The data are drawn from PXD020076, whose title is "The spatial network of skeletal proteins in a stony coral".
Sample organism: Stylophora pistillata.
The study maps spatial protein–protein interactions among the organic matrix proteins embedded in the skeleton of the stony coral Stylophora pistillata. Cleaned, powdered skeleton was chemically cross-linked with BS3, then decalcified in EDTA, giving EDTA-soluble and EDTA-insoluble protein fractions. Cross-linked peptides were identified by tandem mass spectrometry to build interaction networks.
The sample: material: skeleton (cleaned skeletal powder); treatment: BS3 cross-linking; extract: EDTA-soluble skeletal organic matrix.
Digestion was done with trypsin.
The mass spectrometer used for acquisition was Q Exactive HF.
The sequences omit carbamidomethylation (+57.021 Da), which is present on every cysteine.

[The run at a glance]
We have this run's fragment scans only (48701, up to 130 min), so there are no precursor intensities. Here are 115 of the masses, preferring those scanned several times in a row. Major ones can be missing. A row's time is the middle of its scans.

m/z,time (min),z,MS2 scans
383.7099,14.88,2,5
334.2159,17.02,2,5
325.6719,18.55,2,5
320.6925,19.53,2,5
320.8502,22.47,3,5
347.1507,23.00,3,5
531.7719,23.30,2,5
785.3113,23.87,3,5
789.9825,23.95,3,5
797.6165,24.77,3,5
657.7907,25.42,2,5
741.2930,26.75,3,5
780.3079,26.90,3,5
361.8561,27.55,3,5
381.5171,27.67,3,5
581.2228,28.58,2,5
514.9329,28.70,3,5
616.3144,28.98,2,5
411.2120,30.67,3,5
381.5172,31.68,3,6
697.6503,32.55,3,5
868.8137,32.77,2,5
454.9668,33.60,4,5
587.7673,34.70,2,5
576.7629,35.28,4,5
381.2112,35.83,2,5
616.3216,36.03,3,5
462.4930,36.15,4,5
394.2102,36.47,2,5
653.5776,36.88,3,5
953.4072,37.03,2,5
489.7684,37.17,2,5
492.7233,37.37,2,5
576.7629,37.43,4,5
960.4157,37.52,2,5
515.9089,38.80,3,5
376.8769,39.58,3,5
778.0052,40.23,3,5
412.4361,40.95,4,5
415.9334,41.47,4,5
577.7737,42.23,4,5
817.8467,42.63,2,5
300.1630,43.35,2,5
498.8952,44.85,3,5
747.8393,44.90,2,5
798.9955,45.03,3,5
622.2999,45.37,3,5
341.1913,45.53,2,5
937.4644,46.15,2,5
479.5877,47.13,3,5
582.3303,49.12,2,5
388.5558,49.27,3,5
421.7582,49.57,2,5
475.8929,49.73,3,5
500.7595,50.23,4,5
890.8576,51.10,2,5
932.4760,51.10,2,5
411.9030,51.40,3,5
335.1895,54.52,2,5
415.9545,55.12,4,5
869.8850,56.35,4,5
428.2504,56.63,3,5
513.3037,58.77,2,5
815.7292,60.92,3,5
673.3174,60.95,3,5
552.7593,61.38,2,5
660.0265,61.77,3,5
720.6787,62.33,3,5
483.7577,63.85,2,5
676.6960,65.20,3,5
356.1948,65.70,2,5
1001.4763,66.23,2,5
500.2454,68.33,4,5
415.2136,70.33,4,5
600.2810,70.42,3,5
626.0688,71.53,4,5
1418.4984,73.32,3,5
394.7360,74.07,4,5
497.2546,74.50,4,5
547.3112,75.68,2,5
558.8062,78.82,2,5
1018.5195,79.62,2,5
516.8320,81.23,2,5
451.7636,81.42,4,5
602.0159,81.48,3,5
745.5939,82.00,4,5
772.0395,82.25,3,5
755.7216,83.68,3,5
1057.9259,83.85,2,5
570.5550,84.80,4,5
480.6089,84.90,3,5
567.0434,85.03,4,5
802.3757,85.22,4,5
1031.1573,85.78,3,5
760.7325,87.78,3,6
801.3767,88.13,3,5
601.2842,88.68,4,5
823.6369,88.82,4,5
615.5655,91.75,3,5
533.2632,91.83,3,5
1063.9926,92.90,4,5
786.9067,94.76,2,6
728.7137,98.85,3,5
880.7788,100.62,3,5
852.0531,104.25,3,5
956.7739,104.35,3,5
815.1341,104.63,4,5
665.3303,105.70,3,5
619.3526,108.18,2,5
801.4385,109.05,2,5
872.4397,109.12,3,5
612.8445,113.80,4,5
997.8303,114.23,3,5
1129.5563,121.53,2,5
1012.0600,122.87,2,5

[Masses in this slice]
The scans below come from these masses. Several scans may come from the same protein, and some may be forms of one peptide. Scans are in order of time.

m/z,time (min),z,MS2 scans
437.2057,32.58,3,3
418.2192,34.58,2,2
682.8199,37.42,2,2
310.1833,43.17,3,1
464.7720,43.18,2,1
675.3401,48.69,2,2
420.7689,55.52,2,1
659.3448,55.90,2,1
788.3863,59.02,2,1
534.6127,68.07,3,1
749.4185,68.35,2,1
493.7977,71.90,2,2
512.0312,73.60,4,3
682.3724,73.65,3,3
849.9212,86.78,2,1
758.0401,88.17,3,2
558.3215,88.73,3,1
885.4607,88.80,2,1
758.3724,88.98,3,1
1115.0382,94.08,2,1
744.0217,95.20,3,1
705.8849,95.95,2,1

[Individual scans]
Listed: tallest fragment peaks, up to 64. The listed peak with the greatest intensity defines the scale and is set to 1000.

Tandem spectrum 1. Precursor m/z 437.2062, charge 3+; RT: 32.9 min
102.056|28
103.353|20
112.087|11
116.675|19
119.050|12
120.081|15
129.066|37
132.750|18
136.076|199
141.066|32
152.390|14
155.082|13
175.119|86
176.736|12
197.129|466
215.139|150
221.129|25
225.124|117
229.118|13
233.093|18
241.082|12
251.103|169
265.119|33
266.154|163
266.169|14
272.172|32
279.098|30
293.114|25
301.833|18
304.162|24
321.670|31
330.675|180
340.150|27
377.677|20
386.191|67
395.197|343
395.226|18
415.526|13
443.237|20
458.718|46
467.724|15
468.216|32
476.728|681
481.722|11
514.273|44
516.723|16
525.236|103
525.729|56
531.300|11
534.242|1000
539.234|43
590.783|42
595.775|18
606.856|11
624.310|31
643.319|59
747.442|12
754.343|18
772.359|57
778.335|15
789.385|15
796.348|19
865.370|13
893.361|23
Peaks accounted for: y1 = 175.119; y2 = 304.162; y4 = 531.300; y4^2 = 266.154; y5^2 = 330.675; y6 = 789.385; y6^2 = 395.197; y7^2 = 476.728; y8^2 = 534.242; y9^2 = 590.783; y3-NH3 = 443.237; y4-NH3 = 514.273; y5-NH3 = 643.319; y5-H2O^2 = 321.670; y6-NH3 = 772.359; y6-H2O^2 = 386.191; y7-H2O^2 = 467.724; y7-NH3^2 = 468.216; y8-H2O^2 = 525.236; y8-NH3^2 = 525.729; b2-H2O = 225.124; b3-H2O = 340.150; a1 = 102.056; a2 = 215.139; LD internal = 229.118; DY-CO internal = 251.103; YE-CO internal = 265.119; DY internal = 279.098; YE internal = 293.114; imm(R-NH3) = 112.087; imm(Y) = 136.076
Ranked matches:
- ELDYEEARER (firm, 99%)
Source protein: Protocadherin Fat 4 (FAT4, A0A2B4T2G2)

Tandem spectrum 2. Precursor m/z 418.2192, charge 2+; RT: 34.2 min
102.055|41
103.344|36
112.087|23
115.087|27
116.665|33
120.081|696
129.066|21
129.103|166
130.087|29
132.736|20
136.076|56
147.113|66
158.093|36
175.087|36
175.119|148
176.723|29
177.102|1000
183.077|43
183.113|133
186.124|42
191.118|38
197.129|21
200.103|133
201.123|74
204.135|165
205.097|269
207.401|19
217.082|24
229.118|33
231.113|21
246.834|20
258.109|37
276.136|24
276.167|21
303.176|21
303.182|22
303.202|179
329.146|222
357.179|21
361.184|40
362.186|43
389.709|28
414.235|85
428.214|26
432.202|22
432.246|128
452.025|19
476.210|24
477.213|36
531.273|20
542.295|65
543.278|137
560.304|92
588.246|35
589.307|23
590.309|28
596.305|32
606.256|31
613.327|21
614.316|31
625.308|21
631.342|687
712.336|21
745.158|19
Peaks accounted for: y1 = 147.113; y2 = 204.135; y3 = 303.202; y4 = 432.246; y5 = 560.304; y6 = 631.342; y7^2 = 389.709; b2 = 205.097; b3 = 276.136; y1-H2O = 129.103; y1-NH3 = 130.087; y2-H2O = 186.124; y4-H2O = 414.235; y5-H2O = 542.295; y5-NH3 = 543.278; y6-H2O = 613.327; y6-NH3 = 614.316; a2 = 177.102; AQ internal = 200.103; EV-CO internal = 201.123; EV internal = 229.118; QE internal = 258.109; AQE internal = 329.146; QEV internal = 357.179; AQEV internal = 428.214; imm(E) = 102.055; imm(F) = 120.081
Ranked matches:
- GFAQEVGK (firm, 99%)
Source protein: Protocadherin Fat 4 (FAT4, A0A2B4T2G2)

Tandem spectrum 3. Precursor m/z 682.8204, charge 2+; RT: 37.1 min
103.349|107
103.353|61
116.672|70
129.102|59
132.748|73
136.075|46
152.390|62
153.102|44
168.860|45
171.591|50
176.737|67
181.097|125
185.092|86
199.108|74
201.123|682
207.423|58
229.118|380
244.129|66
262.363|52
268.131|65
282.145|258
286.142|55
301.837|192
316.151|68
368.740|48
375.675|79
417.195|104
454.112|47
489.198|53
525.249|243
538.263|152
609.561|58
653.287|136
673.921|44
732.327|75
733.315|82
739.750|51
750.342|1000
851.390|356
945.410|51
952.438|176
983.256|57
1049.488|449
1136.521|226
Peaks accounted for: y4 = 538.263; y5 = 653.287; y6 = 750.342; y6^2 = 375.675; y7 = 851.390; y8 = 952.438; y9 = 1049.488; y9^2 = 525.249; y10 = 1136.521; b2 = 229.118; b3 = 316.151; y1-H2O = 129.102; y6-NH3 = 733.315; y7-H2O^2 = 417.195; a2 = 201.123; PT-H2O internal = 181.097; SP internal = 185.092; PT internal = 199.108; SPT-H2O internal = 268.131; SPT internal = 286.142; imm(Y) = 136.075
Ranked matches:
- DISPTTPN[Deamidated]NNYK (good, 90%)
Source protein: Protocadherin Fat 4 (FAT4, A0A2B4T2G2)

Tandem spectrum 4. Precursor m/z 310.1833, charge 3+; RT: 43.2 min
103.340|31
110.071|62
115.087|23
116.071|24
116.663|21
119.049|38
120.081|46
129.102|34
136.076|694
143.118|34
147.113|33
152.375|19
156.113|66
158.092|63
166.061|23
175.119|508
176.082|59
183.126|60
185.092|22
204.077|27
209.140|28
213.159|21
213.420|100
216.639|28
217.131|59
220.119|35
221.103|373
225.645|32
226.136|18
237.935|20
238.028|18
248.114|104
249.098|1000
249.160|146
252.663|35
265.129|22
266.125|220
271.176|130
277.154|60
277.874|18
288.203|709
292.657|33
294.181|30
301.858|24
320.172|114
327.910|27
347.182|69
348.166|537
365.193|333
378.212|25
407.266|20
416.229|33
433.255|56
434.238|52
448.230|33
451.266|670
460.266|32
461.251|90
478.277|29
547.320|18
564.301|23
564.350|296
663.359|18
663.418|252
Peaks accounted for: y1 = 175.119; y2 = 288.203; y3 = 451.266; y3^2 = 226.136; y4 = 564.350; y5 = 663.418; b2 = 266.125; b3 = 365.193; b4 = 478.277; y1-NH3 = 158.092; y2-NH3 = 271.176; y3-H2O = 433.255; y3-NH3 = 434.238; y4-NH3 = 547.320; b2-H2O = 248.114; b2-NH3 = 249.098; b3-H2O = 347.182; b3-NH3 = 348.166; b4-H2O = 460.266; b4-NH3 = 461.251; VL internal = 213.159; LY-CO internal = 249.160; LY internal = 277.154; imm(H) = 110.071; imm(Y) = 136.076
Ranked matches:
- QHVLYIR (firm, 98%)
Source protein: Protocadherin Fat 4 (FAT4, A0A2B4T2G2)

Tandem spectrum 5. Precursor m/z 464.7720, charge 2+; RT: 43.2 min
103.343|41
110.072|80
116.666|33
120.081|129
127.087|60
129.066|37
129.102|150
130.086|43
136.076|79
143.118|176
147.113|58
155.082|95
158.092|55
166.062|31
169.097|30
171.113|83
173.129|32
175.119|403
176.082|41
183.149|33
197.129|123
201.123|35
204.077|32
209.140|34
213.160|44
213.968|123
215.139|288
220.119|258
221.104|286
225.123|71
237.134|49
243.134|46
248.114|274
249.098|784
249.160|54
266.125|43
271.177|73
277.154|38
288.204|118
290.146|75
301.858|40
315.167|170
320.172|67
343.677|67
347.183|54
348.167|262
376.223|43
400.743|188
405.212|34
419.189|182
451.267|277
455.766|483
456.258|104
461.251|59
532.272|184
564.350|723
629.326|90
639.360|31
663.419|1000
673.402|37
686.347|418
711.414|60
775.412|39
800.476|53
Same neutral mass as scan 4, at another charge and at about the same time. Recurring here: that scan's b2, y1, y2, y3, y4 and y5.
Peaks accounted for: y1 = 175.119; y2 = 288.204; y3 = 451.267; y4 = 564.350; y5 = 663.419; y6 = 800.476; y6^2 = 400.743; b2 = 266.125; y1-NH3 = 158.092; y2-NH3 = 271.177; b2-H2O = 248.114; b2-NH3 = 249.098; b3-H2O = 347.183; b3-NH3 = 348.167; b4-NH3 = 461.251; precursor-H2O^2 = 455.766; precursor-NH3^2 = 456.258; HV-CO internal = 209.140; VL internal = 213.160; HV internal = 237.134; LY-CO internal = 249.160; LY internal = 277.154; VLY internal = 376.223; imm(H) = 110.072; imm(Y) = 136.076
Ranked matches:
- QHVLYIR (firm, 99%)
Source protein: Protocadherin Fat 4 (FAT4, A0A2B4T2G2)

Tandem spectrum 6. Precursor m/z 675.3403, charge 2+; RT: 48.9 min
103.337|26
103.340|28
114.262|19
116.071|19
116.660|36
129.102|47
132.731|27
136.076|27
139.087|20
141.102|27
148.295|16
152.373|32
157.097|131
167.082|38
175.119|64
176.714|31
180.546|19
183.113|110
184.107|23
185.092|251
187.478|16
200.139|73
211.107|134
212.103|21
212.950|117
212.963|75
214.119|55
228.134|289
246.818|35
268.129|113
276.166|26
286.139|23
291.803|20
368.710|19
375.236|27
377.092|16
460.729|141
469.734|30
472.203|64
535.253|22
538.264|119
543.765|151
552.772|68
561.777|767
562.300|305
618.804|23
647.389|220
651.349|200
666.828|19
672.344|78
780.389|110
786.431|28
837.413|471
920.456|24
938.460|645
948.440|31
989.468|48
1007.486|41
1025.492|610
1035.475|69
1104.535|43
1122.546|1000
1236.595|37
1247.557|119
Peaks accounted for: y1 = 175.119; y2 = 276.166; y3 = 375.236; y4 = 538.264; y5 = 651.349; y6 = 780.389; y7 = 837.413; y8 = 938.460; y8^2 = 469.734; y9 = 1025.492; y10 = 1122.546; y10^2 = 561.777; y11 = 1236.595; y11^2 = 618.804; b2 = 228.134; y8-H2O = 920.456; y8-H2O^2 = 460.729; y9-H2O = 1007.486; y10-H2O = 1104.535; y10-H2O^2 = 552.772; b2-NH3 = 211.107; a2 = 200.139; precursor-NH3^2 = 666.828; PS-CO internal = 157.097; PS-H2O internal = 167.082; NP-CO internal = 184.107; PS internal = 185.092; NP internal = 212.103; PST-H2O internal = 268.129; PST internal = 286.139; PSTGE internal = 472.203
Ranked matches:
- INPSTGEIM[Dioxidation]VTR (good, 90%)
Source protein: Protocadherin Fat 4 (FAT4, A0A2B4T2G2)

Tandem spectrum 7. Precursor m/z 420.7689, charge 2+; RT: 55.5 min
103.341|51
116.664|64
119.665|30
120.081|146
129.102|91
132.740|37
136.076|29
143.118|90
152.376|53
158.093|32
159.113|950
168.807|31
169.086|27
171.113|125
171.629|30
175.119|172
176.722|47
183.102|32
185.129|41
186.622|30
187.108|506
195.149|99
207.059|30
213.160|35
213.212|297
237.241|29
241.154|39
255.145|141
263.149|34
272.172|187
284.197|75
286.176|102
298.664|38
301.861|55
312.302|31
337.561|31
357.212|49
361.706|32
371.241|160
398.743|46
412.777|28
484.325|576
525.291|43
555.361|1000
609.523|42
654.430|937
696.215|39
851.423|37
Peaks accounted for: y1 = 175.119; y2 = 272.172; y3 = 371.241; y4 = 484.325; y5 = 555.361; y6 = 654.430; b2 = 187.108; b3 = 286.176; b4 = 357.212; y1-NH3 = 158.093; y2-NH3 = 255.145; a2 = 159.113; VA-CO internal = 143.118; VA internal = 171.113; AI internal = 185.129; IV internal = 213.160; VAI internal = 284.197
Ranked matches:
- SVVAIVPR (firm, 99%)
Source protein: Protocadherin Fat 4 (FAT4, A0A2B4T2G2)

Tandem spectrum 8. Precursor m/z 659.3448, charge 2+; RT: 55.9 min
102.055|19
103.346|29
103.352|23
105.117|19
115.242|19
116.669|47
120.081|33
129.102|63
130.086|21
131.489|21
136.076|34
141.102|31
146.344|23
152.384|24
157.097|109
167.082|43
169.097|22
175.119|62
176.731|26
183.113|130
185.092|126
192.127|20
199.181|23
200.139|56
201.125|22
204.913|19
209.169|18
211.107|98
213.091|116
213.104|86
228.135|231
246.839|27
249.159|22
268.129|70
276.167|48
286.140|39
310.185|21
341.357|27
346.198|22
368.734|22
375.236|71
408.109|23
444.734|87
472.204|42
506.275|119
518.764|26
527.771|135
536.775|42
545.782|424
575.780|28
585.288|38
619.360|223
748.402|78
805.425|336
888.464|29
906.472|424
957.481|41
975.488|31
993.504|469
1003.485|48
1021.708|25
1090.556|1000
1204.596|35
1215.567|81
Compared with scan 6, the neutral mass is about 31.99 Da lighter. Recurring here: that scan's b2, y1, y2 and y3. Moved by the same mass: scan 6's y4 to 506.275, y5 to 619.360, y6 to 748.402, y7 to 805.425, y8 to 906.472.
Peaks accounted for: y1 = 175.119; y2 = 276.167; y3 = 375.236; y4 = 506.275; y5 = 619.360; y6 = 748.402; y7 = 805.425; y8 = 906.472; y9 = 993.504; y10 = 1090.556; y10^2 = 545.782; y11 = 1204.596; b2 = 228.135; y8-H2O = 888.464; y8-H2O^2 = 444.734; y9-H2O = 975.488; y10-H2O^2 = 536.775; b2-NH3 = 211.107; a2 = 200.139; PS-CO internal = 157.097; PS-H2O internal = 167.082; VT-H2O internal = 183.113; PS internal = 185.092; VT internal = 201.125; PST-H2O internal = 268.129; PST internal = 286.140; PSTGE internal = 472.204; PSTGEI internal = 585.288; imm(E) = 102.055
Ranked matches:
- INPSTGEIMVTR (firm, 99%)
Source protein: Protocadherin Fat 4 (FAT4, A0A2B4T2G2)

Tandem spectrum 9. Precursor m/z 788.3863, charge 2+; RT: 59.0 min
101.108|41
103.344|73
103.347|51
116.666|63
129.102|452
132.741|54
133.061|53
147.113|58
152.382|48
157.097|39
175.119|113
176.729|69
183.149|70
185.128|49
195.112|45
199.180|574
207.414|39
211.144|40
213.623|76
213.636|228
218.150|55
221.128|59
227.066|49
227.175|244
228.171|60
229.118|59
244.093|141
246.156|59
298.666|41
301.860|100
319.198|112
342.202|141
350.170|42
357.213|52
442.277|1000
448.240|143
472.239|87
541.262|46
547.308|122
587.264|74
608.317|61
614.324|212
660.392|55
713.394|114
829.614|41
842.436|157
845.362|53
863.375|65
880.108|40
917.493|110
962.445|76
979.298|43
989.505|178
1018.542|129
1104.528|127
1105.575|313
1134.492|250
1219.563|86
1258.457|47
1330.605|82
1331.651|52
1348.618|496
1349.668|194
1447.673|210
Peaks accounted for: y1 = 175.119; y2 = 246.156; y4 = 442.277; y6 = 614.324; y7 = 713.394; y8 = 842.436; y9 = 989.505; y10 = 1104.528; y11 = 1219.563; y12 = 1348.618; y13 = 1447.673; b2 = 228.171; b3 = 357.213; b4 = 472.239; b5 = 587.264; b7 = 863.375; b8 = 962.445; b10 = 1134.492; b12 = 1330.605; b2-NH3 = 211.144; b7-H2O = 845.362; a1 = 101.108; VG-CO internal = 129.102; VG internal = 157.097; VE internal = 229.118
Ranked matches:
- KVEDDFQ[Deamidated]VGDPVAR (firm, 99%)
Source protein: Protocadherin Fat 4 (FAT4, A0A2B4T2G2)

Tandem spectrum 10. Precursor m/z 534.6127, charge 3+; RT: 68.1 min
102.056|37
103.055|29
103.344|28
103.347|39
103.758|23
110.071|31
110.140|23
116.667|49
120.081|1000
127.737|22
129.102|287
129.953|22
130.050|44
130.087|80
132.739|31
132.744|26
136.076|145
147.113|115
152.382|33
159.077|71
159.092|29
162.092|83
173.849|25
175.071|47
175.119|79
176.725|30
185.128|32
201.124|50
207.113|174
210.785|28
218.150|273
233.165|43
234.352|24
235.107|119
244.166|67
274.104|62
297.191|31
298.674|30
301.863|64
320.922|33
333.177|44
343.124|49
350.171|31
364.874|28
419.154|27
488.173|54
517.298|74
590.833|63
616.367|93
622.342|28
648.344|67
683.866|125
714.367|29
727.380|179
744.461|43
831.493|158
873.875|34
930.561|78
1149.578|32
Peaks accounted for: y1 = 147.113; y2 = 218.150; y3 = 333.177; y5 = 517.298; y6 = 616.367; y7 = 744.461; y8 = 831.493; y9 = 930.561; y11^2 = 590.833; y12^2 = 648.344; y13^2 = 683.866; y14^2 = 727.380; b2 = 235.107; y1-H2O = 129.102; y1-NH3 = 130.087; y2-NH3 = 201.124; a2 = 207.113; SA internal = 159.077; AL internal = 185.128; SAD internal = 274.104; SYV internal = 350.171; imm(F) = 120.081; imm(Y) = 136.076
Ranked matches:
- FSADSYVSKVALDAK via the M+1 peak (firm, 99%)
Source protein: Protocadherin Fat 4 (FAT4, A0A2B4T2G2)

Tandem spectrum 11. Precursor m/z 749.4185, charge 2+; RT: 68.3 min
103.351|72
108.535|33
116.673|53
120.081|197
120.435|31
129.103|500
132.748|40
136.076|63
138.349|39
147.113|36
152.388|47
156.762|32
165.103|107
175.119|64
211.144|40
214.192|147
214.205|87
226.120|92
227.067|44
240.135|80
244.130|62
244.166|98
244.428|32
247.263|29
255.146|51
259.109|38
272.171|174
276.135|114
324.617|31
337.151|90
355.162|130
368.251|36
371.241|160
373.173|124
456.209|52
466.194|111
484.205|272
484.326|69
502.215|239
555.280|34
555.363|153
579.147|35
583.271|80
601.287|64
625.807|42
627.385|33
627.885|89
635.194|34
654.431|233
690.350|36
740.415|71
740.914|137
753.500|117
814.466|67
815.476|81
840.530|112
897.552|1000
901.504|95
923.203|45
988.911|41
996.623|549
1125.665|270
Relative to scan 7, this peptide measures about 657.30 Da heavier. Recurring here: that scan's y1, y2, y3, y4, y5 and y6.
Peaks accounted for: y1 = 175.119; y2 = 272.171; y3 = 371.241; y4 = 484.326; y5 = 555.363; y6 = 654.431; y7 = 753.500; y8 = 840.530; y9 = 897.552; y10 = 996.623; y11 = 1125.665; y12^2 = 627.385; b3 = 373.173; b4 = 502.215; b5 = 601.287; y2-NH3 = 255.146; b2-H2O = 227.067; b3-H2O = 355.162; b4-H2O = 484.205; b5-H2O = 583.271; precursor-H2O^2 = 740.415; DK internal = 244.130
Ranked matches:
- EDKEVGSVVAIVPR (firm, 99%)
Source protein: Protocadherin Fat 4 (FAT4, A0A2B4T2G2)

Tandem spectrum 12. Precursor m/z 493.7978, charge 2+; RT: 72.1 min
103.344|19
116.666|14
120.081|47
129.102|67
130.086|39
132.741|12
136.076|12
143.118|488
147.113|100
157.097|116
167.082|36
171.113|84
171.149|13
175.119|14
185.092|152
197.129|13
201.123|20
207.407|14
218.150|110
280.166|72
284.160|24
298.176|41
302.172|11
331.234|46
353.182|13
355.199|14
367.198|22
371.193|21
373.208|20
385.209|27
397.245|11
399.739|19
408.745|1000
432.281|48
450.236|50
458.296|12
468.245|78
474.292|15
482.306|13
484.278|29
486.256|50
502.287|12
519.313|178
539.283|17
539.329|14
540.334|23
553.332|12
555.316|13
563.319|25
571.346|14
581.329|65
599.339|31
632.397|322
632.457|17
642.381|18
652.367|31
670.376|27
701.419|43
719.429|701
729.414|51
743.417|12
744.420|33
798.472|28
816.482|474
Peaks accounted for: y1 = 147.113; y2 = 218.150; y3 = 331.234; y4 = 432.281; y5 = 519.313; y6 = 632.397; y7 = 719.429; y8 = 816.482; y8^2 = 408.745; b2 = 171.113; b4 = 355.199; b6 = 555.316; y1-H2O = 129.102; y1-NH3 = 130.086; y2-NH3 = 201.123; y5-NH3 = 502.287; y7-H2O = 701.419; y8-H2O = 798.472; y8-H2O^2 = 399.739; a2 = 143.118; PS-CO internal = 157.097; PS-H2O internal = 167.082; PS internal = 185.092; IPS-H2O internal = 280.166; LST-H2O internal = 284.160; IPS internal = 298.176; LST internal = 302.172; STIA internal = 373.208; PSLS internal = 385.209; PSLST internal = 486.256; PSLSTI internal = 599.339
Ranked matches:
- GIPSLSTIAK (firm, 99%)
Source protein: Protocadherin Fat 4 (FAT4, A0A2B4T2G2)

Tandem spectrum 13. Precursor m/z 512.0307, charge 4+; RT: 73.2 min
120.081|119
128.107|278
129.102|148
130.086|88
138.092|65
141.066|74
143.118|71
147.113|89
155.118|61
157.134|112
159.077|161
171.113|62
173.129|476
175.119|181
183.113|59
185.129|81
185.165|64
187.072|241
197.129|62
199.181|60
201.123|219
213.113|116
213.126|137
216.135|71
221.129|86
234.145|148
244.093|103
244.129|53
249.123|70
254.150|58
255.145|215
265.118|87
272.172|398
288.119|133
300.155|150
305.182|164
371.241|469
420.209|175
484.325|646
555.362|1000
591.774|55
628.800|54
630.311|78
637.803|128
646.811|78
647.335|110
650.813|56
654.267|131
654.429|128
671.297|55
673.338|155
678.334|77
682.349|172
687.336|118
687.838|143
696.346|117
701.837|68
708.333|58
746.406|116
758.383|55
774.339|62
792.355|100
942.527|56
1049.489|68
Against scan 11, this peptide measures about 547.27 Da heavier. Recurring here: scan 11's y1, y2, y3, y4, y5 and y6. Moved by the same mass: scan 11's b4 to 1049.489 (b8 here).
Peaks accounted for: y1 = 175.119; y2 = 272.172; y3 = 371.241; y4 = 484.325; y5 = 555.362; y6 = 654.429; b6 = 792.355; b8 = 1049.489; b11^2 = 646.811; b12^2 = 696.346; y2-NH3 = 255.145; b6-H2O = 774.339; b11-H2O^2 = 637.803; b12-H2O^2 = 687.336; b12-NH3^2 = 687.838; a2 = 265.118; VA-CO internal = 143.118; AI-CO internal = 157.134; VA internal = 171.113; AI internal = 185.129; VP internal = 197.129; DK-CO internal = 216.135; DK internal = 244.129
Ranked matches:
- EYVREDKEVGSVVAIVPR (firm, 99%)
Source protein: Protocadherin Fat 4 (FAT4, A0A2B4T2G2)

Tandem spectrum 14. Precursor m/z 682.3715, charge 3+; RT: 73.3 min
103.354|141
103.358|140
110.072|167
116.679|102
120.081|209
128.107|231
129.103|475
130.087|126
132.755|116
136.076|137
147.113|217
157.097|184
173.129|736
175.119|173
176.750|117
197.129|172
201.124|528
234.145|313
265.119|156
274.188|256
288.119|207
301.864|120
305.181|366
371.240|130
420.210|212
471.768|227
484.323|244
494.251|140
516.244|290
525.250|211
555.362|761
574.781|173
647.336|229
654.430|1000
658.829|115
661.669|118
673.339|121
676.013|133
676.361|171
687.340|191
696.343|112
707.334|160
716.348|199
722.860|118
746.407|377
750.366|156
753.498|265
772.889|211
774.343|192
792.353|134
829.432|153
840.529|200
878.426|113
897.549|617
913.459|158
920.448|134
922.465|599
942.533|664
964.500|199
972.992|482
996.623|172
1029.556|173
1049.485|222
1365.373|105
Same neutral mass as scan 13, at another charge and at about the same time. The peaks in common include that scan's b6, b8, b12^2, y1, y3, y4, y5 and y6.
Peaks accounted for: y1 = 175.119; y3 = 371.240; y4 = 484.323; y5 = 555.362; y6 = 654.430; y7 = 753.498; y8 = 840.529; y9 = 897.549; y10 = 996.623; b6 = 792.353; b7 = 920.448; b8 = 1049.485; b8^2 = 525.250; b9^2 = 574.781; b12^2 = 696.343; b6-H2O = 774.343; b8-H2O^2 = 516.244; b12-H2O^2 = 687.340; b14-NH3^2 = 772.889; b15-NH3^2 = 829.432; a2 = 265.119; imm(Y) = 136.076
Ranked matches:
- EYVREDKEVGSVVAIVPR (firm, 99%)
Source protein: Protocadherin Fat 4 (FAT4, A0A2B4T2G2)

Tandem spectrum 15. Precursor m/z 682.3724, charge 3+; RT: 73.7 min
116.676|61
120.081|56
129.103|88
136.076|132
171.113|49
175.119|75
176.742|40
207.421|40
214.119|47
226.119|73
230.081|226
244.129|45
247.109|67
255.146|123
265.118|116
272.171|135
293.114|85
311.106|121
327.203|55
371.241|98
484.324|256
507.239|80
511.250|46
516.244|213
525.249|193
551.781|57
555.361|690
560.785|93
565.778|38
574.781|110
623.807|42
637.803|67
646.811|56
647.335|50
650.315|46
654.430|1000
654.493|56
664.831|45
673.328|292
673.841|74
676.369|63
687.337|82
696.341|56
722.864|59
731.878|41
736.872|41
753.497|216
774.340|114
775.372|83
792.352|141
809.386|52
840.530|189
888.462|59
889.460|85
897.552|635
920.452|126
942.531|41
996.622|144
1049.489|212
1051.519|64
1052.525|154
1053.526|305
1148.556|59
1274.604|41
The same neutral mass as scan 13, at another charge and at about the same time. Recurring here: that scan's b11^2, b12^2, y1, y2, y3, y4, y5 and y6.
Peaks accounted for: y1 = 175.119; y2 = 272.171; y3 = 371.241; y4 = 484.324; y5 = 555.361; y6 = 654.430; y7 = 753.497; y8 = 840.530; y9 = 897.552; y10 = 996.622; b2 = 293.114; b6 = 792.352; b7 = 920.452; b8 = 1049.489; b8^2 = 525.249; b9 = 1148.556; b9^2 = 574.781; b11^2 = 646.811; b12^2 = 696.341; y2-NH3 = 255.146; b6-H2O = 774.340; b8-H2O^2 = 516.244; b9-H2O^2 = 565.778; b11-H2O = 1274.604; b11-H2O^2 = 637.803; b12-H2O^2 = 687.337; b13-H2O^2 = 736.872; a2 = 265.118; precursor-H2O^3 = 676.369; VA internal = 171.113; DK internal = 244.129; imm(Y) = 136.076
Ranked matches:
- EYVREDKEVGSVVAIVPR (firm, 99%)
Source protein: Protocadherin Fat 4 (FAT4, A0A2B4T2G2)

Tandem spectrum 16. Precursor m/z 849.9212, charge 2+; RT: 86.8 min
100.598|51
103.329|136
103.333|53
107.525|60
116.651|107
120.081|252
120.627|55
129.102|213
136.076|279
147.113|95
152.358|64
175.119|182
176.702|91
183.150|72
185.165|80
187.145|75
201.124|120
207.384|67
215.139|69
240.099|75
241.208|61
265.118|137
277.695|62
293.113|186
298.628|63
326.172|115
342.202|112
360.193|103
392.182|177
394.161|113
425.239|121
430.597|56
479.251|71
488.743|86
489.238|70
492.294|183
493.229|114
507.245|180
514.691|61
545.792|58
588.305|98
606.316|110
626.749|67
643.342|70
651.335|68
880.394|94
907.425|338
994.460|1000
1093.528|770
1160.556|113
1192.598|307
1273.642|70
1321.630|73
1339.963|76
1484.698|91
Peaks accounted for: y1 = 175.119; y4 = 492.294; y8 = 907.425; y9 = 994.460; y10 = 1093.528; y11 = 1192.598; y12 = 1321.630; y13 = 1484.698; b2 = 215.139; b4 = 507.245; b5 = 606.316; b3-H2O = 360.193; b4-H2O = 489.238; b5-H2O = 588.305; a2 = 187.145; a4 = 479.251; TY internal = 265.118; YE internal = 293.113; YEV internal = 392.182; TYE internal = 394.161; TYEV internal = 493.229; imm(F) = 120.081; imm(Y) = 136.076
Ranked matches:
- LTYEVVSGNEDGLFR (firm, 99%)
Source protein: Protocadherin Fat 4 (FAT4, A0A2B4T2G2)

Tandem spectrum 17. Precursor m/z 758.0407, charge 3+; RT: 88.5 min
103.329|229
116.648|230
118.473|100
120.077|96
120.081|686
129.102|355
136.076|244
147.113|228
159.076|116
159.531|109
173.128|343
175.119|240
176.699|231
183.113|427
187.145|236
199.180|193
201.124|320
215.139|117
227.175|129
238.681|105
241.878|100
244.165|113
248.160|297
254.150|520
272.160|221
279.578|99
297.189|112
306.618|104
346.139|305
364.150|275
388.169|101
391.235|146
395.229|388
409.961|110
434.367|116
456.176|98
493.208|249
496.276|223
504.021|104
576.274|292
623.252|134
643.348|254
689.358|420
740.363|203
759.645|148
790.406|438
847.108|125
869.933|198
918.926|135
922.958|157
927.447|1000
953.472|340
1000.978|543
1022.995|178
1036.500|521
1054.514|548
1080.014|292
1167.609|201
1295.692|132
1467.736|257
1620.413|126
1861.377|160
Peaks accounted for: y1 = 175.119; y5 = 576.274; y6 = 689.358; y7 = 790.406; y8 = 953.472; y9 = 1054.514; y10 = 1167.609; y11 = 1295.692; y13 = 1467.736; y16^2 = 869.933; y17^2 = 927.447; y18^2 = 1000.978; y19^2 = 1036.500; y20^2 = 1080.014; b2 = 201.124; b3 = 272.160; y17-NH3^2 = 918.926; b2-H2O = 183.113; b3-H2O = 254.150; a2 = 173.128; a3 = 244.165; SA internal = 159.076; IT-CO internal = 187.145; IT internal = 215.139; imm(F) = 120.081; imm(Y) = 136.076
Ranked matches:
- LSAFDGDVGDKITYTLSENAR (firm, 99%)
Source protein: Protocadherin Fat 4 (FAT4, A0A2B4T2G2)

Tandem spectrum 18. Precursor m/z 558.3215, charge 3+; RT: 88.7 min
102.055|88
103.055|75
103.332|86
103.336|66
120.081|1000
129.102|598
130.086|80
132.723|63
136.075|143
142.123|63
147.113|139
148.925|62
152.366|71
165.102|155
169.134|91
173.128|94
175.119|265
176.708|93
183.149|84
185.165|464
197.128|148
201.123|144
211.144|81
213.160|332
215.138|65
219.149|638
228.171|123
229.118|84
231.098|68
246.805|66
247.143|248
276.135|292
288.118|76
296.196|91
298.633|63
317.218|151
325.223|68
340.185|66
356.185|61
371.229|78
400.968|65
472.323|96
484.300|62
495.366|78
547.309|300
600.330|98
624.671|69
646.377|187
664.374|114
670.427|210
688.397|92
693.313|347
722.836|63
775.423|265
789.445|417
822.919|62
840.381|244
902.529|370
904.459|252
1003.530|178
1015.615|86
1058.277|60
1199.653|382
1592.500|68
Peaks accounted for: y1 = 147.113; y3 = 317.218; y5 = 547.309; y6 = 646.377; y7 = 775.423; y8 = 904.459; y9 = 1003.530; y11 = 1199.653; y11^2 = 600.330; y12^2 = 664.374; b2 = 247.143; b6 = 670.427; y1-H2O = 129.102; y1-NH3 = 130.086; a2 = 219.149; TEG internal = 288.118; PVV internal = 296.196; VKP internal = 325.223; imm(E) = 102.055; imm(F) = 120.081
Ranked matches:
- FVVKPVVEEVTEGIK (firm, 99%)
Source protein: Protocadherin Fat 4 (FAT4, A0A2B4T2G2) (or a close relative)

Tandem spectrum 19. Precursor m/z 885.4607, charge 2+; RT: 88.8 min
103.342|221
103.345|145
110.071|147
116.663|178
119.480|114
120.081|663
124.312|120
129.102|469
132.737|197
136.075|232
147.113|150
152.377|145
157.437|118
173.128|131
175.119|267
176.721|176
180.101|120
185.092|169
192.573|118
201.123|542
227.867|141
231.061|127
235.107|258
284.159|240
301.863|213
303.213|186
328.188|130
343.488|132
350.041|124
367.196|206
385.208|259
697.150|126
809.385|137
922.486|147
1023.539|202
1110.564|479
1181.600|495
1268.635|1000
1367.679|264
Peaks accounted for: y1 = 147.113; y8 = 922.486; y9 = 1023.539; y10 = 1110.564; y11 = 1181.600; y12 = 1268.635; b2 = 201.123; y1-H2O = 129.102; b3-H2O = 284.159; b4-H2O = 385.208; a2 = 173.128; LDV internal = 328.188; imm(F) = 120.081
Ranked matches:
- SLTTVSASTFTLDVEAK (firm, 99%)
Source protein: Protocadherin Fat 4 (FAT4, A0A2B4T2G2)

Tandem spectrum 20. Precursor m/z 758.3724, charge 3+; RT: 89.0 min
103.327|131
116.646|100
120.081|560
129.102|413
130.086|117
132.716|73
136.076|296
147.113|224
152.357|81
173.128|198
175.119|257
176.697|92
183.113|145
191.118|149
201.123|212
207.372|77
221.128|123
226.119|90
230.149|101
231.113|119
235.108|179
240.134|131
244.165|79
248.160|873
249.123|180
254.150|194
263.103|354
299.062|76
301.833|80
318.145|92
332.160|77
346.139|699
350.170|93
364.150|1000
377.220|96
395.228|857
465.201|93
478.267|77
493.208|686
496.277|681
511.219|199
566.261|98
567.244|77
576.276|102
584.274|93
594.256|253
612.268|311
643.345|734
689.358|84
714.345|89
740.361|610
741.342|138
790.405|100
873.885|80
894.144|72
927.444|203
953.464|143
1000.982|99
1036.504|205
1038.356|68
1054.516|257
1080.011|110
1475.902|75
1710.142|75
Peaks accounted for: y1 = 175.119; y5 = 576.276; y6 = 689.358; y7 = 790.405; y8 = 953.464; y9 = 1054.516; y17^2 = 927.444; y18^2 = 1000.982; y19^2 = 1036.504; y20^2 = 1080.011; b2 = 201.123; b2-H2O = 183.113; b3-H2O = 254.150; a2 = 173.128; a3 = 244.165; imm(F) = 120.081; imm(Y) = 136.076
Ranked matches:
- LSAFDGDVGDKITYTLSENAR via the M+1 peak (firm, 99%)
Source protein: Protocadherin Fat 4 (FAT4, A0A2B4T2G2)

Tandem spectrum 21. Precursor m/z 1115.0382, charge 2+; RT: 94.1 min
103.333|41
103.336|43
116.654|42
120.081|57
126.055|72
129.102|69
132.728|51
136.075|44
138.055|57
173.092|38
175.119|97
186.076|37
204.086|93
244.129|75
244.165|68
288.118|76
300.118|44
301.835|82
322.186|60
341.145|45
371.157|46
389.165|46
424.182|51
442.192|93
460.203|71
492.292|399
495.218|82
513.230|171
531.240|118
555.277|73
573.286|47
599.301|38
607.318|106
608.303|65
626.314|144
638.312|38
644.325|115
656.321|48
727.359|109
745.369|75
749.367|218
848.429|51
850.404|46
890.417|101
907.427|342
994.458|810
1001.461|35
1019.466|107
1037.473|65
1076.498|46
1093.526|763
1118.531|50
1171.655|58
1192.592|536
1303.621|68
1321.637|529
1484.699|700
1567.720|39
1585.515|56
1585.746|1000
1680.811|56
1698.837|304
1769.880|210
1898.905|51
Against scan 16, the neutral mass is about 530.23 Da heavier. Recurring here: that scan's y1, y4, y8, y9, y10, y11, y12 and y13. Shifted by that mass: scan 16's b2 to 745.369 (b8 here), b4 to 1037.473 (b10 here).
Peaks accounted for: y1 = 175.119; y2 = 322.186; y4 = 492.292; y5 = 607.318; y7 = 850.404; y8 = 907.427; y9 = 994.458; y10 = 1093.526; y11 = 1192.592; y12 = 1321.637; y13 = 1484.699; y14 = 1585.746; y15 = 1698.837; y16 = 1769.880; y17 = 1898.905; b3 = 244.129; b5 = 460.203; b6 = 531.240; b7 = 644.325; b8 = 745.369; b10 = 1037.473; y10-NH3 = 1076.498; y12-H2O = 1303.621; y15-H2O = 1680.811; b5-H2O = 442.192; b6-H2O = 513.230; b7-H2O = 626.314; b8-H2O = 727.359; b9-H2O = 890.417; b10-H2O = 1019.466; b11-H2O = 1118.531; AT internal = 173.092; SEA internal = 288.118; ATSE internal = 389.165; imm(F) = 120.081; imm(Y) = 136.075
Ranked matches:
- AATSEALTYEVVSGNEDGLFR (firm, 99%)
Source protein: Protocadherin Fat 4 (FAT4, A0A2B4T2G2)

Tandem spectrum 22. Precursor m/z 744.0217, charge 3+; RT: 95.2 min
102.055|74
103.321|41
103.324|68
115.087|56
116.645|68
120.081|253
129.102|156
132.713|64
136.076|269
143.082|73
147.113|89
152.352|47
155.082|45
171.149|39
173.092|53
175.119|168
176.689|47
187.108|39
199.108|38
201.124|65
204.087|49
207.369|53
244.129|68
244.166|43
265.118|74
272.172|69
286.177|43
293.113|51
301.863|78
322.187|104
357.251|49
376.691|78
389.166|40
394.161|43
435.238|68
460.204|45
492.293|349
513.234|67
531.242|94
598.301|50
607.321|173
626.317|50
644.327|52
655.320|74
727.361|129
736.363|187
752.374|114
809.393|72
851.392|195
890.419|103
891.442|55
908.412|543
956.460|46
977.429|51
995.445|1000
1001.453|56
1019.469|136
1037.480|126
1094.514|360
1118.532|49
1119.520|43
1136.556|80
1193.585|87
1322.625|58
Relative to scan 21, the neutral mass is about 0.98 Da heavier. Recurring here: scan 21's b5, b6, b7, b10, y1, y2, y4 and y5. Moved by the same mass: that scan's y7 to 851.392, y8 to 908.412, y9 to 995.445, y10 to 1094.514, y11 to 1193.585.
Peaks accounted for: y1 = 175.119; y2 = 322.187; y4 = 492.293; y5 = 607.321; y6 = 736.363; y7 = 851.392; y8 = 908.412; y9 = 995.445; y10 = 1094.514; y11 = 1193.585; b2 = 143.082; b3 = 244.129; b5 = 460.204; b6 = 531.242; b7 = 644.327; b10 = 1037.480; b11 = 1136.556; y9-H2O = 977.429; b6-H2O = 513.234; b7-H2O = 626.317; b8-H2O = 727.361; b9-H2O = 890.419; b10-H2O = 1019.469; b11-H2O = 1118.532; a2 = 115.087; AT-H2O internal = 155.082; AT internal = 173.092; VS internal = 187.108; TY internal = 265.118; ALT internal = 286.177; YE internal = 293.113; ATSE internal = 389.166; TYE internal = 394.161; imm(E) = 102.055; imm(F) = 120.081; imm(Y) = 136.076
Ranked matches:
- AATSEALTYEVVSGN[Deamidated]EDGLFR (firm, 99%)
Source protein: Protocadherin Fat 4 (FAT4, A0A2B4T2G2)

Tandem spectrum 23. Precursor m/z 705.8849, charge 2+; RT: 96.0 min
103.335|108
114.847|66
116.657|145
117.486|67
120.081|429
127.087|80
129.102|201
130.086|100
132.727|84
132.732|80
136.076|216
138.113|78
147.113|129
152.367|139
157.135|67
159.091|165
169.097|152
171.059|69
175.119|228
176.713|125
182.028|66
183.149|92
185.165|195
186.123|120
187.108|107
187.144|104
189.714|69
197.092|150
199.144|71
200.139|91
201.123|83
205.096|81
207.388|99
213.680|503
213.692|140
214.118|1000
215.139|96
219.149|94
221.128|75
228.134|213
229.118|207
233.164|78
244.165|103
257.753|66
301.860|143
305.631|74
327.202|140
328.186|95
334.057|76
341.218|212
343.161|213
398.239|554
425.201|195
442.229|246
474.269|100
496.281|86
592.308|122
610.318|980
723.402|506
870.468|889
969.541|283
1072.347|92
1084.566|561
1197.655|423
Peaks accounted for: y1 = 147.113; y2 = 244.165; y3 = 341.218; y4 = 398.239; y6 = 610.318; y7 = 723.402; y8 = 870.468; y9 = 969.541; b3 = 328.186; b4 = 442.229; y1-H2O = 129.102; y1-NH3 = 130.086; y6-H2O = 592.308; b2-H2O = 197.092; b4-NH3 = 425.201; a2 = 187.108; NV-CO internal = 186.123; LN-CO internal = 200.139; DL-CO internal = 201.123; NV internal = 214.118; LN internal = 228.134; DL internal = 229.118; LNV internal = 327.202; DLN internal = 343.161; LNVF internal = 474.269; imm(F) = 120.081
Ranked matches:
- VDLNVFLPDGPPK (firm, 99%)
Source protein: Protocadherin Fat 4 (FAT4, A0A2B4T2G2)

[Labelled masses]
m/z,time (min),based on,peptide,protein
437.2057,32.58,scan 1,ELDYEEARER,FAT4
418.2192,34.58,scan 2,GFAQEVGK,FAT4
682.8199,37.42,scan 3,DISPTTPN[Deamidated]NNYK,FAT4
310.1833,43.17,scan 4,QHVLYIR,FAT4
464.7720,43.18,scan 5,QHVLYIR,FAT4
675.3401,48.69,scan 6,INPSTGEIM[Dioxidation]VTR,FAT4
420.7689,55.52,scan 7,SVVAIVPR,FAT4
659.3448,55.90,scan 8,INPSTGEIMVTR,FAT4
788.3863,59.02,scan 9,KVEDDFQ[Deamidated]VGDPVAR,FAT4
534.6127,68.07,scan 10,FSADSYVSKVALDAK via the M+1 peak,FAT4
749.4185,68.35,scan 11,EDKEVGSVVAIVPR,FAT4
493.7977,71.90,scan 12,GIPSLSTIAK,FAT4
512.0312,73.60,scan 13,EYVREDKEVGSVVAIVPR,FAT4
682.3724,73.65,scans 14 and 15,EYVREDKEVGSVVAIVPR,FAT4
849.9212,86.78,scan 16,LTYEVVSGNEDGLFR,FAT4
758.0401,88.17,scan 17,LSAFDGDVGDKITYTLSENAR,FAT4
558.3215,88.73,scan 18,FVVKPVVEEVTEGIK,FAT4 (or a close relative)
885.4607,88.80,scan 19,SLTTVSASTFTLDVEAK,FAT4
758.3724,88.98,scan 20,LSAFDGDVGDKITYTLSENAR via the M+1 peak,FAT4
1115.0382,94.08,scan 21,AATSEALTYEVVSGNEDGLFR,FAT4
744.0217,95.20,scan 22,AATSEALTYEVVSGN[Deamidated]EDGLFR,FAT4
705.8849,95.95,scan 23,VDLNVFLPDGPPK,FAT4

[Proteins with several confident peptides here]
- Scans 1, 2, 3, 4, 5, 6, 7, 8, 9, 10, 11, 12, 13, 14, 15, 16, 17, 18, 19, 20, 21, 22 and 23: 17 peptides of Protocadherin Fat 4 (FAT4, A0A2B4T2G2). These scans cover residues 1217-1228, 1307-1314, 1374-1380, 1385-1394, 1409-1423, 1471-1487, 1500-1527, 1537-1579, 1622-1656 and 1717-1734 of its 4500 residues. 1 of the peptides could also come from a close relative.